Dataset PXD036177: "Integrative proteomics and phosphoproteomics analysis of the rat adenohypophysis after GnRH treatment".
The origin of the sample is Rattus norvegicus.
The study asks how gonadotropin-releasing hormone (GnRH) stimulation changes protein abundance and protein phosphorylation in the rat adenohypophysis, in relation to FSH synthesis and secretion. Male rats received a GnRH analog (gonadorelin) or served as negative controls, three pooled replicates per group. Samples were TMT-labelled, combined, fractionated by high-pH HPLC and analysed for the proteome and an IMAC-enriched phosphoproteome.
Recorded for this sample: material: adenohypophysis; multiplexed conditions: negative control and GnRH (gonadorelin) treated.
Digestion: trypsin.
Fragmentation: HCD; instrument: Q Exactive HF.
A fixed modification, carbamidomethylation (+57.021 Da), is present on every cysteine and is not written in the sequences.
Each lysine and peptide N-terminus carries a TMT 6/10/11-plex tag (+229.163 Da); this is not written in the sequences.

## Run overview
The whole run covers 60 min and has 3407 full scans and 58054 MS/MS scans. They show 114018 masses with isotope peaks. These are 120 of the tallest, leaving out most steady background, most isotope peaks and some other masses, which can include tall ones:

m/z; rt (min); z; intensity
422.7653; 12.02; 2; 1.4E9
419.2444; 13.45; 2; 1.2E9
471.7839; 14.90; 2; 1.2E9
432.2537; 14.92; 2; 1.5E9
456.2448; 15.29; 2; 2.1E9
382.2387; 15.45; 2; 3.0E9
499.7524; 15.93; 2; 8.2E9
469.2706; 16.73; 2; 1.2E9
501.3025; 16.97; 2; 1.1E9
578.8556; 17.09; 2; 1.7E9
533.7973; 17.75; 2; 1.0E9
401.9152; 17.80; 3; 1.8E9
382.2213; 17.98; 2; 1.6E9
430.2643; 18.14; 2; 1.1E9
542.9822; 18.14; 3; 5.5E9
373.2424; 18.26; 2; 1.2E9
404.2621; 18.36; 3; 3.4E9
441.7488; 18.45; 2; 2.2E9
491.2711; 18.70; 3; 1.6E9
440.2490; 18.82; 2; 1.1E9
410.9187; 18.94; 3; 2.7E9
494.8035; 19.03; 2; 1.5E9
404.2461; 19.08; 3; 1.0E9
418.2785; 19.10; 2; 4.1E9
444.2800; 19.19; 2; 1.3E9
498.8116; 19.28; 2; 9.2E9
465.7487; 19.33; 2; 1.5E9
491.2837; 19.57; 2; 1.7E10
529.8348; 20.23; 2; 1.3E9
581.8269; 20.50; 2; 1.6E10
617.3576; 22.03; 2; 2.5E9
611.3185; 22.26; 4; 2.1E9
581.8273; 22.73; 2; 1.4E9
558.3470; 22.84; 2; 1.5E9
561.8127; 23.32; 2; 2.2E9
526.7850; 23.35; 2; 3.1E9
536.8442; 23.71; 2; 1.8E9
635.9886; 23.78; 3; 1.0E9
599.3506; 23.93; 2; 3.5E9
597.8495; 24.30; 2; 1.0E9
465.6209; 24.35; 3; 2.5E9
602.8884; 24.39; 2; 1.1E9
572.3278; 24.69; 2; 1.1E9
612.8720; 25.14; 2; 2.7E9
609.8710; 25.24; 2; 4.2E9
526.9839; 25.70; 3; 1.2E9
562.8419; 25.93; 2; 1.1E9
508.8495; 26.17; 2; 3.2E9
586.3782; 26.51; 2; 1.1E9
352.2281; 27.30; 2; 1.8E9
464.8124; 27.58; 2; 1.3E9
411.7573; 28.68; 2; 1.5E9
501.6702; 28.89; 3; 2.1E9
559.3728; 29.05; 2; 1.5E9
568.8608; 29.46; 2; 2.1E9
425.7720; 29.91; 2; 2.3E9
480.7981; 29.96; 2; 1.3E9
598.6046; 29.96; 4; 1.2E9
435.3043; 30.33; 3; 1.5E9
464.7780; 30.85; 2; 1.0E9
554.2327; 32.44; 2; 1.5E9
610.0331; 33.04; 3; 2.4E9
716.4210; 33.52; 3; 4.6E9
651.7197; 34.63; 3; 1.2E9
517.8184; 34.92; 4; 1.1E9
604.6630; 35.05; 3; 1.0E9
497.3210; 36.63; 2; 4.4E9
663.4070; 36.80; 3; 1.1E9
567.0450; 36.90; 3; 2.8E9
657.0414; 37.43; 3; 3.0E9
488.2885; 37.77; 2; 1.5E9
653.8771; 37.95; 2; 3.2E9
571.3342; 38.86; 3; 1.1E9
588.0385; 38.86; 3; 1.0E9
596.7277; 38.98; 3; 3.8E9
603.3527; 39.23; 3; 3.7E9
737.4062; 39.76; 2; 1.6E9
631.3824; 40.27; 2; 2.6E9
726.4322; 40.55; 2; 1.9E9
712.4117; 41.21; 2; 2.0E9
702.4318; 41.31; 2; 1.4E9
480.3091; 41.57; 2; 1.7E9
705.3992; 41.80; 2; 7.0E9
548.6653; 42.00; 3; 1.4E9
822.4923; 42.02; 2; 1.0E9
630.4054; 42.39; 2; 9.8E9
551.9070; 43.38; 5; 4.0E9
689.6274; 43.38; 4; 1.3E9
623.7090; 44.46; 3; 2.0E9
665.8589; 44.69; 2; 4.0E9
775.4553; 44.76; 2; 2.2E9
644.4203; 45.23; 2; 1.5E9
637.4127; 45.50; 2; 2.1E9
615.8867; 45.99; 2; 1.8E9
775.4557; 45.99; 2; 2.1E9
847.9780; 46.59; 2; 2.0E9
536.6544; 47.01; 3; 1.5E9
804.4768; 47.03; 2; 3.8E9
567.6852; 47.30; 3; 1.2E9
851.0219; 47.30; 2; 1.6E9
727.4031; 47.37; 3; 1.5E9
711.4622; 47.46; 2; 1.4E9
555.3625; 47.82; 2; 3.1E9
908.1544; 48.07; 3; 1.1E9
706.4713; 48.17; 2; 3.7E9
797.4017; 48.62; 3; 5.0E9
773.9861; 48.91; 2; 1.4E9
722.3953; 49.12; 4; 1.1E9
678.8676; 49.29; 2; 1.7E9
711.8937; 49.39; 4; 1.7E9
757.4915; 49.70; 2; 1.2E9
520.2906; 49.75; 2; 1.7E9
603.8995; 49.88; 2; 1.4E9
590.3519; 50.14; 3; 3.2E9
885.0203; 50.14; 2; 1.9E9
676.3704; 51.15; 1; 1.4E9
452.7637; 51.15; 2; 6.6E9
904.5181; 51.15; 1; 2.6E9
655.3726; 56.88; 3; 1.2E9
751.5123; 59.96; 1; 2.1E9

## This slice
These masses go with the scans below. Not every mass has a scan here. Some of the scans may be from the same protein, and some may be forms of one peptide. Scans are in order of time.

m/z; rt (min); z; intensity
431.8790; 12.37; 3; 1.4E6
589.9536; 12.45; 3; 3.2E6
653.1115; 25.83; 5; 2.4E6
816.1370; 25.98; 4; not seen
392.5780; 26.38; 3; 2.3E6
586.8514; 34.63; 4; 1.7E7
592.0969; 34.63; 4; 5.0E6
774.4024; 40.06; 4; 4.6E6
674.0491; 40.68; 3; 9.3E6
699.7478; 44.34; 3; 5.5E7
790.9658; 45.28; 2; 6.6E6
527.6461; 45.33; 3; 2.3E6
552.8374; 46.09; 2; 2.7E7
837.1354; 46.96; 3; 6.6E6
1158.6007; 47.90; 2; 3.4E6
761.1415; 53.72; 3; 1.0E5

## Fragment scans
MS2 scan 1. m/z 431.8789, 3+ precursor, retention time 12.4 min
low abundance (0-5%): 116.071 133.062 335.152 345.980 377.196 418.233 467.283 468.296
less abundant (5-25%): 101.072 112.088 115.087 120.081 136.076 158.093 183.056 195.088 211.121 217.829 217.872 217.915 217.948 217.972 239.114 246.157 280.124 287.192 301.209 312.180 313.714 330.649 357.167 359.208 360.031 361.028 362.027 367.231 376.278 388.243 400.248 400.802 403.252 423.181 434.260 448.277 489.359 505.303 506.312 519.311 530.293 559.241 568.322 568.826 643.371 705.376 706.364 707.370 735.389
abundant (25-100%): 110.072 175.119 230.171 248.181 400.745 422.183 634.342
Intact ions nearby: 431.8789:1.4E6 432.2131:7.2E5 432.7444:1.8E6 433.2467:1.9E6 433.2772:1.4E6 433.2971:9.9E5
Call: AFADTHSCR
Probability correct: 99%
Other candidates: nothing close
Ion assignments: [(110.072, "immonium H"), (112.088, "immonium R-NH3"), (120.081, "immonium F"), (158.093, "y1-NH3"), (175.119, "y1"), (211.121, "TH-CO internal"), (230.171, "tag ion"), (239.114, "TH internal"), (280.124, "y4^2"), (301.209, "b1"), (330.649, "y5^2"), (335.152, "y2"), (422.183, "y3"), (448.277, "b2"), (519.311, "b3"), (559.241, "y4"), (634.342, "b4"), (735.389, "b5")]

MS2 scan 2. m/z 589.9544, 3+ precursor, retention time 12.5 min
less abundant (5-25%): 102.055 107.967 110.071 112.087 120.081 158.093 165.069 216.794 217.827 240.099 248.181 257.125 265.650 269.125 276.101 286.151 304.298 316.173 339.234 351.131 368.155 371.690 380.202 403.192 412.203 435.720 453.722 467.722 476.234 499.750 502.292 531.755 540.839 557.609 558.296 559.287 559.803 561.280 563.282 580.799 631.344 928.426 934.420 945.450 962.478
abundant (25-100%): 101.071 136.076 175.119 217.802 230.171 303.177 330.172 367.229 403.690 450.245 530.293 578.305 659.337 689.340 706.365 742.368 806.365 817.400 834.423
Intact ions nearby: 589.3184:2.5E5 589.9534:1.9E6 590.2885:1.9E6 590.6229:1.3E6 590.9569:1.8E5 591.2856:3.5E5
Call: HYEM[Oxidation]QQQQFQR
Probability correct: 99%
Other candidates: nothing close
Ion assignments: [(101.071, "immonium Q"), (102.055, "immonium E"), (110.071, "immonium H"), (112.087, "immonium R-NH3"), (120.081, "immonium F"), (136.076, "immonium Y"), (158.093, "y1-NH3"), (175.119, "y1"), (230.171, "tag ion"), (257.125, "QQ internal"), (265.650, "b2^2"), (276.101, "M[Oxidation]Q internal"), (286.151, "y2-NH3"), (303.177, "y2"), (330.172, "b3^2"), (339.234, "a1"), (367.229, "b1"), (403.690, "b4^2"), (450.245, "y3"), (467.722, "b5^2"), (530.293, "b2"), (561.280, "y4-NH3"), (578.305, "y4"), (631.344, "a3"), (659.337, "b3"), (689.340, "y5-NH3"), (706.365, "y5"), (742.368, "b4-CH4SO"), (806.365, "b4"), (817.400, "y6-NH3"), (834.423, "y6"), (945.450, "y7-NH3"), (962.478, "y7")]

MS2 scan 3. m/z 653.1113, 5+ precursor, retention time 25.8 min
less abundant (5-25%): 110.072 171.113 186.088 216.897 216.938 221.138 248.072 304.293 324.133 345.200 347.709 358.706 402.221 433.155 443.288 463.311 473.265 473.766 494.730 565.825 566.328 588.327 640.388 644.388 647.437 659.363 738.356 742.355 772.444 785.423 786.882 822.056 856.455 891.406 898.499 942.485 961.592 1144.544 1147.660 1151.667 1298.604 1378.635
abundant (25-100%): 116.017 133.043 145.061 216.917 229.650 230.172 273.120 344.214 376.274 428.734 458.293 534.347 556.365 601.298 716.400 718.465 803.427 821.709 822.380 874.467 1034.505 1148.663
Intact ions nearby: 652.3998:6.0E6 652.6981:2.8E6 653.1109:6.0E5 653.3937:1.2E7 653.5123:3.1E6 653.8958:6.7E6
Call: NPCPTPPYHHQMPPPHSDTVEFYQR
Probability correct: 90%
Other candidates: nothing close
Ion assignments: [(110.072, "immonium H"), (133.043, "immonium C(cam)"), (230.172, "tag ion"), (344.214, "b1"), (601.298, "b3"), (738.356, "y12^2"), (742.355, "y5"), (786.882, "y13^2"), (821.709, "y20^3"), (942.485, "y7"), (1144.544, "y9"), (1378.635, "y11")]

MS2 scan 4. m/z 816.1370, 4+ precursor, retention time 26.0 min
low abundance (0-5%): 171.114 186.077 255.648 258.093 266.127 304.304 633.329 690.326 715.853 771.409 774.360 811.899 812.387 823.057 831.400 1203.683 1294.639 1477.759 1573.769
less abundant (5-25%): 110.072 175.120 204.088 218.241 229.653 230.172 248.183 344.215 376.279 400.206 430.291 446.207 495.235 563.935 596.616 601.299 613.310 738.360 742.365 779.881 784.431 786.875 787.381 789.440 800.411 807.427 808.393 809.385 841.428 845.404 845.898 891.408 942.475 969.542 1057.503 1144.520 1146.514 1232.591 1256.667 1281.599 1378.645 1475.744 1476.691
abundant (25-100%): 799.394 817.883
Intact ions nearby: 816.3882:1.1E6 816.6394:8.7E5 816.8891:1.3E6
The same neutral mass as scan 3, in a different charge state and at about the same time. Shared peaks include scan 3's b1, b3, y5, y7, y9, y11, y12^2 and y13^2.
Call: NPCPTPPYHHQMPPPHSDTVEFYQR
Probability correct: 99%
Other candidates: nothing close
Ion assignments: [(110.072, "immonium H"), (175.120, "y1"), (230.172, "tag ion"), (344.215, "b1"), (495.235, "PPYH internal"), (563.935, "b12^3"), (601.299, "b3"), (613.310, "y4"), (715.853, "b10^2"), (738.360, "y12^2"), (742.365, "y5"), (771.409, "a5"), (779.881, "b11^2"), (786.875, "y13^2"), (787.381, "y13^2+i"), (799.394, "b5"), (811.899, "precursor-NH3^4"), (841.428, "y6"), (845.404, "b12^2"), (845.898, "b12^2+i"), (942.475, "y7"), (1057.503, "y8"), (1144.520, "y9"), (1281.599, "y10"), (1378.645, "y11")]

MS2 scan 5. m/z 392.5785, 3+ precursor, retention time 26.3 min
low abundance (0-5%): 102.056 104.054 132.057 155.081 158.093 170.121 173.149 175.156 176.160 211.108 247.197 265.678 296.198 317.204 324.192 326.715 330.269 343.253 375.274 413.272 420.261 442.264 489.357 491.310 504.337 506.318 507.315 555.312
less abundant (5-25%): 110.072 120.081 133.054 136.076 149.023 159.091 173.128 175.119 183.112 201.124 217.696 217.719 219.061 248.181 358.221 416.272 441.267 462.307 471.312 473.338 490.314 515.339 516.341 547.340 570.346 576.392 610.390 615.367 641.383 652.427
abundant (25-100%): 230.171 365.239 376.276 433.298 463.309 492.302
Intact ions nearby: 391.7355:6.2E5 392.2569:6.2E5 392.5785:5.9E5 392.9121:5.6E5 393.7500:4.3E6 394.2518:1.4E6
Call: no peptide assigned

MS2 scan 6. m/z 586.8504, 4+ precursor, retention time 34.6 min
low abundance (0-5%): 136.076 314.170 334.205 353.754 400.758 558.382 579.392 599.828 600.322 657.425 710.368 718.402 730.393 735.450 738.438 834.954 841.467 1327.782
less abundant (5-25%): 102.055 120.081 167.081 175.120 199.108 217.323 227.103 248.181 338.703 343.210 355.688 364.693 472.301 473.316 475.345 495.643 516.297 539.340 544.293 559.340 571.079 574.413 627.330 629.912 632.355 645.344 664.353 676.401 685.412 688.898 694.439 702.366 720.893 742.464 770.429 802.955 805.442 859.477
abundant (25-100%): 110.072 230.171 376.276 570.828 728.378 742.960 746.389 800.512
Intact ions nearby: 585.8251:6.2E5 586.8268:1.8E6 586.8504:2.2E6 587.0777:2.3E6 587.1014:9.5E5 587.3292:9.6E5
Call: DAGATTIPETKPEVVK isolated at M+1
Probability correct: 99%
Other candidates: nothing close
Ion assignments: [(102.055, "immonium E"), (199.108, "PE-CO internal"), (227.103, "PE internal"), (230.171, "tag ion"), (376.276, "y1"), (400.758, "y5^2"), (475.345, "y2"), (495.643, "y9^3"), (516.297, "a4"), (544.293, "b4"), (574.413, "y3"), (579.392, "y6^2"), (627.330, "b5-H2O"), (629.912, "y7^2"), (645.344, "b5"), (685.412, "PETK internal"), (694.439, "y8^2"), (728.378, "b6-H2O"), (742.960, "y9^2"), (746.389, "b6"), (800.512, "y5"), (841.467, "b7-H2O"), (859.477, "b7")]

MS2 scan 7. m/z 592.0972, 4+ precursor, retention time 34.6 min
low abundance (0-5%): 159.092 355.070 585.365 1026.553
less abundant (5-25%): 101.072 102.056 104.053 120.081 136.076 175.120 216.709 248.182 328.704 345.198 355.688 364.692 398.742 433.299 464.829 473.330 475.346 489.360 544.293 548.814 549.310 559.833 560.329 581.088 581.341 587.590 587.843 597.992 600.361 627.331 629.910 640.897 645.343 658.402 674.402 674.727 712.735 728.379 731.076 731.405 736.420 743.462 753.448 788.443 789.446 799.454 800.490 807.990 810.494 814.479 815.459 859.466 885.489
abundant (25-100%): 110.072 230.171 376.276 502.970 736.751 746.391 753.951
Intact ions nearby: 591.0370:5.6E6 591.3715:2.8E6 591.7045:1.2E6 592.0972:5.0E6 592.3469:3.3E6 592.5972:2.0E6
Call: DAGATTIPETKPEVVK + a sodium ion in place of a proton (+21.982 Da) (site open)
Probability correct: 90%
Other candidates: nothing close
Ion assignments: [(102.056, "immonium E"), (230.171, "tag ion"), (345.198, "b1"), (376.276, "y1"), (475.346, "y2"), (502.970, "y9^3"), (544.293, "b4"), (587.590, "precursor-H2O^4"), (587.843, "precursor-NH3^4"), (627.331, "b5-H2O"), (640.897, "y7^2"), (645.343, "b5"), (674.402, "y15^3"), (728.379, "b6-H2O"), (746.391, "b6"), (753.951, "y9^2"), (810.494, "y10^2")]

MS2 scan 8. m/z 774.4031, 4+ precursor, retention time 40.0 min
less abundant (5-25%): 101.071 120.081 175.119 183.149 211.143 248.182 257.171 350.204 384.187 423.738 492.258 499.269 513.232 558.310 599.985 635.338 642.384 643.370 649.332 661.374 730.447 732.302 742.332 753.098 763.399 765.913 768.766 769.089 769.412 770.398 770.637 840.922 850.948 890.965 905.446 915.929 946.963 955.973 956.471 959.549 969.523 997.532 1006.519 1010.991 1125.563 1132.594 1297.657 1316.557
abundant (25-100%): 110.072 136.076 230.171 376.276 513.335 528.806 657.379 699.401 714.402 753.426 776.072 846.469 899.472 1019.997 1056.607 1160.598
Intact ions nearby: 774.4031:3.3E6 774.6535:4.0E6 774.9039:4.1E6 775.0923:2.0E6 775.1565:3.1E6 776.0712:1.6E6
Call: EQAVGPWYHPSAQETQPLFGEHK
Probability correct: 99%
Other candidates: nothing close
Ion assignments: [(101.071, "immonium Q"), (110.072, "immonium H"), (120.081, "immonium F"), (136.076, "immonium Y"), (183.149, "PL-CO internal"), (211.143, "PL internal"), (230.171, "tag ion"), (257.171, "y2^2"), (350.204, "y4^2"), (376.276, "y1"), (384.187, "PSAQ internal"), (423.738, "y5^2"), (513.232, "PSAQE internal"), (513.335, "y2"), (528.806, "y7^2"), (558.310, "b3"), (599.985, "y14^3"), (642.384, "y3"), (649.332, "b9^2"), (657.379, "b4"), (699.401, "y4"), (714.402, "b5"), (763.399, "y11-NH3^2"), (840.922, "b13^2"), (846.469, "y5"), (850.948, "y13^2"), (890.965, "y14-NH3^2"), (899.472, "y14^2"), (905.446, "b14^2"), (946.963, "b15-H2O^2"), (955.973, "b15^2"), (956.471, "b15^2+i"), (959.549, "y6"), (997.532, "b7"), (1010.991, "b16-H2O^2"), (1019.997, "b16^2"), (1056.607, "y7"), (1160.598, "b8"), (1297.657, "b9")]

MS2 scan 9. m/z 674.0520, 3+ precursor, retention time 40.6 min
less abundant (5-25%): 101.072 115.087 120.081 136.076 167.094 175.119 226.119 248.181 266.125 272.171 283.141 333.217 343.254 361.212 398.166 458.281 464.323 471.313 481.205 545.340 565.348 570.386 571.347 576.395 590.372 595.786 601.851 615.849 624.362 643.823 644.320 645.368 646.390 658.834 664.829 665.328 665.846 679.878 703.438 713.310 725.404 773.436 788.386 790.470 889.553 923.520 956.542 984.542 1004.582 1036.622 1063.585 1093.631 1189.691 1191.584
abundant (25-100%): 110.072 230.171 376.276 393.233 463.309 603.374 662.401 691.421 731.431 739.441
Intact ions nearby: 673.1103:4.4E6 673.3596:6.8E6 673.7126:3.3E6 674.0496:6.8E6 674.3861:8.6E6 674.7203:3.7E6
Call: MPLPAPSLGHQPPPVPR
Probability correct: 99%
Other candidates: nothing close
Ion assignments: [(101.072, "immonium Q"), (110.072, "immonium H"), (175.119, "y1"), (230.171, "tag ion"), (272.171, "y2"), (333.217, "a1"), (361.212, "b1"), (565.348, "y5"), (571.347, "b3"), (615.849, "b10^2"), (645.368, "y6-NH3"), (662.401, "y6"), (679.878, "b11^2"), (725.404, "y14^2"), (739.441, "b5"), (773.436, "y7-NH3"), (923.520, "b7"), (984.542, "y9"), (1093.631, "b9")]

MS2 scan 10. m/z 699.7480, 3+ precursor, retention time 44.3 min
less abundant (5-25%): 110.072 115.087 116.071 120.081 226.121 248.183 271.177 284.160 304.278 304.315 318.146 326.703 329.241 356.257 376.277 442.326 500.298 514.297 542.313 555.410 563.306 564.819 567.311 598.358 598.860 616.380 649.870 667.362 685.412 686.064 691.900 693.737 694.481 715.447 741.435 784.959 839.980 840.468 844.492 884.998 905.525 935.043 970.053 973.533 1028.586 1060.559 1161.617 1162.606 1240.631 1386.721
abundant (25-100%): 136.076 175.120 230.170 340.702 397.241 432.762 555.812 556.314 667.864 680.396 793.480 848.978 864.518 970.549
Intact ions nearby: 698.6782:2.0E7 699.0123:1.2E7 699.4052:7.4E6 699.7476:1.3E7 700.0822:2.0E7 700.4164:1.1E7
Call: VLLRPQTSEEVSQILR
Probability correct: 99%
Other candidates: nothing close
Ion assignments: [(175.120, "y1"), (230.170, "tag ion"), (271.177, "y2-NH3"), (329.241, "b1"), (356.257, "b4^2"), (442.326, "b2"), (555.410, "b3"), (598.358, "y5-H2O"), (616.380, "y5"), (691.900, "b10^2"), (693.737, "precursor-H2O^3"), (694.481, "b4-NH3"), (715.447, "y6"), (741.435, "b11^2"), (784.959, "b12^2"), (839.980, "b13-H2O^2"), (840.468, "b13-NH3^2"), (844.492, "y7"), (848.978, "b13^2"), (884.998, "y15^2"), (905.525, "b14^2"), (973.533, "y8"), (1060.559, "y9"), (1161.617, "y10"), (1386.721, "y12")]

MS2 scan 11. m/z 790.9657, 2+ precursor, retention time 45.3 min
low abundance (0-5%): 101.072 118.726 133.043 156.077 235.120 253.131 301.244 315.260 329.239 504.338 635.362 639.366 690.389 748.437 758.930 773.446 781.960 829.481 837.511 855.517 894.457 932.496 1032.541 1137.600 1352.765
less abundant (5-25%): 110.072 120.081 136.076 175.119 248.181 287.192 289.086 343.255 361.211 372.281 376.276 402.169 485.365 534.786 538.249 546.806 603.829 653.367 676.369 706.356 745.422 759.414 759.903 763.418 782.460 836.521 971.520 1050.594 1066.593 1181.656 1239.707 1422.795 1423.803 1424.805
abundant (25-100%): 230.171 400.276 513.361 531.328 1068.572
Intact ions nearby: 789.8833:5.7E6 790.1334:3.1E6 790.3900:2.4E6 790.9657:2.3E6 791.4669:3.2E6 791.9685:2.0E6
Call: GLIPPEVDSVAVR
Probability correct: 99%
Other candidates: nothing close
Ion assignments: [(175.119, "y1"), (230.171, "tag ion"), (287.192, "b1"), (372.281, "a2"), (400.276, "b2"), (485.365, "a3"), (513.361, "b3"), (531.328, "y5"), (534.786, "y10^2"), (538.249, "PPEVD internal"), (639.366, "y12-NH3^2"), (745.422, "y7"), (781.960, "precursor-H2O^2"), (782.460, "precursor-NH3^2"), (971.520, "y9"), (1068.572, "y10"), (1181.656, "y11")]

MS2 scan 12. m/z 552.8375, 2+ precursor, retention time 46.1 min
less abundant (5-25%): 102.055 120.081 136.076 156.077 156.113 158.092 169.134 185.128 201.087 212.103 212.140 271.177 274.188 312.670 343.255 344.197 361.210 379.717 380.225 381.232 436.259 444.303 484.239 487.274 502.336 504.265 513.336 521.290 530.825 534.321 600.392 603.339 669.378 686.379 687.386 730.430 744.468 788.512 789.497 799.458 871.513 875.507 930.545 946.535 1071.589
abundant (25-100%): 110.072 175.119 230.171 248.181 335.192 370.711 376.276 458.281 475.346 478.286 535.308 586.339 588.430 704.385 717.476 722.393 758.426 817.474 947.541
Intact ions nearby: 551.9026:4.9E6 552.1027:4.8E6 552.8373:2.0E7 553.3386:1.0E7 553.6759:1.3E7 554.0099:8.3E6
Call: MLETILR
Probability correct: 90%
Other candidates: MELTILR 5%
More than one sequence is compatible with the scan.
Ion assignments (best match): [(102.055, "immonium E"), (158.092, "y1-NH3"), (175.119, "y1"), (230.171, "tag ion"), (271.177, "y2-NH3"), (361.210, "b1"), (502.336, "y4"), (603.339, "b3"), (686.379, "b4-H2O"), (704.385, "b4"), (744.468, "y6"), (799.458, "b5-H2O"), (817.474, "b5"), (930.545, "b6")]

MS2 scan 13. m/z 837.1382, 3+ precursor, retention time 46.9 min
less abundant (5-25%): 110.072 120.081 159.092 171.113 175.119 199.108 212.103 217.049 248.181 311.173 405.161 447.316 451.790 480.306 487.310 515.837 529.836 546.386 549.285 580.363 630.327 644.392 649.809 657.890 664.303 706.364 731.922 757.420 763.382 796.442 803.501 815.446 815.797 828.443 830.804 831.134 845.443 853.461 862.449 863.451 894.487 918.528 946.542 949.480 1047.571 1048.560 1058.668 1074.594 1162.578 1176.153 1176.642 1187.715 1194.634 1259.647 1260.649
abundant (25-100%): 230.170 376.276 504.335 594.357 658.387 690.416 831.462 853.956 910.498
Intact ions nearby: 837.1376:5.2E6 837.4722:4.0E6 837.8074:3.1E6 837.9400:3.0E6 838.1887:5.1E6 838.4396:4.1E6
Call: KVSEGVEQFEDIWQK
Probability correct: 99%
Other candidates: nothing close
Ion assignments: [(120.081, "immonium F"), (159.092, "immonium W"), (230.170, "tag ion"), (376.276, "y1"), (451.790, "b4^2"), (480.306, "b5^2"), (487.310, "y2-NH3"), (504.335, "y2"), (529.836, "b6^2"), (594.357, "b7^2"), (658.387, "b8^2"), (690.416, "y3"), (731.922, "b9^2"), (796.442, "b10^2"), (803.501, "y4"), (831.134, "precursor-H2O^3"), (831.462, "precursor-NH3^3"), (845.443, "b11-NH3^2"), (853.956, "b11^2"), (910.498, "b12^2"), (918.528, "y5"), (1047.571, "y6"), (1058.668, "b6"), (1187.715, "b7"), (1194.634, "y7")]

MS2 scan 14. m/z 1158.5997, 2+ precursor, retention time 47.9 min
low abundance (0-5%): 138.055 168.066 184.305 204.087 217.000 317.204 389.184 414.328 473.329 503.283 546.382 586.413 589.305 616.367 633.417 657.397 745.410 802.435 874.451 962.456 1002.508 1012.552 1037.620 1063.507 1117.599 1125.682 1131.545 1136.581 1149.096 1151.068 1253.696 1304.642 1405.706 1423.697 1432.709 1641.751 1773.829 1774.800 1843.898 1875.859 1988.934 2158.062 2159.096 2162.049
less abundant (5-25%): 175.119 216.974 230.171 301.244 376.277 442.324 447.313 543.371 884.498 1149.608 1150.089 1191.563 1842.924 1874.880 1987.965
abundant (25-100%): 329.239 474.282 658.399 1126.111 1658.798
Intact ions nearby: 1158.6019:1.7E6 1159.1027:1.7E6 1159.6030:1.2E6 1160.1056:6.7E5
Call: VITDPEQLQTCNVDWLR
Probability correct: 99%
Other candidates: nothing close
Ion assignments: [(175.119, "y1"), (230.171, "tag ion"), (301.244, "a1"), (329.239, "b1"), (414.328, "a2"), (442.324, "b2"), (474.282, "y3"), (543.371, "b3"), (589.305, "y4"), (658.399, "b4"), (802.435, "y6"), (884.498, "b6"), (962.456, "y7"), (1012.552, "b7"), (1063.507, "y8"), (1149.608, "precursor-H2O^2"), (1150.089, "precursor-NH3^2"), (1191.563, "y9"), (1253.696, "b9"), (1304.642, "y10"), (1432.709, "y11"), (1658.798, "y13"), (1773.829, "y14"), (1842.924, "b14"), (1874.880, "y15"), (1987.965, "y16")]

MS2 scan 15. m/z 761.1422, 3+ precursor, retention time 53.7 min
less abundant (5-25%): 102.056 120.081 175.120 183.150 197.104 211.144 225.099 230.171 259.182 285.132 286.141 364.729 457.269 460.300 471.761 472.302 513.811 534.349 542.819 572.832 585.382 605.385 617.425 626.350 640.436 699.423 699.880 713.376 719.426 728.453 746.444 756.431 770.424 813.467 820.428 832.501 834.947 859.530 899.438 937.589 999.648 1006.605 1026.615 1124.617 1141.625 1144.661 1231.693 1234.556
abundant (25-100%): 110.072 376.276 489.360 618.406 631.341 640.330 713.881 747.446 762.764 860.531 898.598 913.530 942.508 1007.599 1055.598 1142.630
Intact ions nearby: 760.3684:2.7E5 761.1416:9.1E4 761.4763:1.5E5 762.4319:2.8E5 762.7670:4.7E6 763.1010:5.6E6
Call: LSPLPSLM[Oxidation]VVTPLAQIK
Probability correct: 90%
Other candidates: nothing close
Ion assignments: [(230.171, "tag ion"), (376.276, "y1"), (489.360, "y2"), (617.425, "y3"), (898.598, "y6"), (937.589, "b7"), (999.648, "y7")]

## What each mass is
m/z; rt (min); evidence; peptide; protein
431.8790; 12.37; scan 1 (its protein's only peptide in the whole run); AFADTHSCR; Klhl20 (rests on one peptide)
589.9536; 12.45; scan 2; HYEM[Oxidation]QQQQFQR; Ylpm1
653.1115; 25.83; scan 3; NPCPTPPYHHQMPPPHSDTVEFYQR; Cnot3
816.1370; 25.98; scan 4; NPCPTPPYHHQMPPPHSDTVEFYQR; Cnot3
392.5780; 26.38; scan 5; no label; -
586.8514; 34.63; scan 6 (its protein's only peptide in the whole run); DAGATTIPETKPEVVK isolated at M+1; Hmgn5 (rests on one peptide)
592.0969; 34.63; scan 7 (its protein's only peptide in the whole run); DAGATTIPETKPEVVK with a sodium ion in place of a proton (+21.982 Da) (unlocalised); Hmgn5 (rests on one peptide)
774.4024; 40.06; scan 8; EQAVGPWYHPSAQETQPLFGEHK; Engase
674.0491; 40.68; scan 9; MPLPAPSLGHQPPPVPR; Ylpm1
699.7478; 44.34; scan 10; VLLRPQTSEEVSQILR; D2hgdh
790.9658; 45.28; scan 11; GLIPPEVDSVAVR; Engase
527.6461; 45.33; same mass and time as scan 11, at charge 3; GLIPPEVDSVAVR; Engase
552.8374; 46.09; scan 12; MLETILR; Cnot3
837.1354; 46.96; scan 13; KVSEGVEQFEDIWQK; Cnot3
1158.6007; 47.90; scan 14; VITDPEQLQTCNVDWLR; D2hgdh
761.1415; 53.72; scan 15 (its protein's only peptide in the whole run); LSPLPSLM[Oxidation]VVTPLAQIK; Bcas3 (rests on one peptide)

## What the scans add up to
- Scans 2 and 9: 2 peptides of YLP motif-containing protein 1 (Ylpm1, A0A0G2JYQ3). These scans cover residues 439-449 and 1778-1794 of its 2131 residues.
- Scans 3, 4, 12 and 13: 3 peptides of CCR4-NOT transcription complex, subunit 3 (Cnot3, D3ZUV9). These scans cover residues 17-31, 182-188 and 639-663 of its 768 residues.
- Scans 8 and 11: 2 peptides of Cytosolic endo-beta-N-acetylglucosaminidase (Engase, A6HL61). These scans cover residues 408-430 and 459-471 of its 732 residues.
- Scans 10 and 14: 2 peptides of D-2-hydroxyglutarate dehydrogenase, mitochondrial (D2hgdh, P84850). These scans cover residues 92-108 and 116-131 of its 535 residues.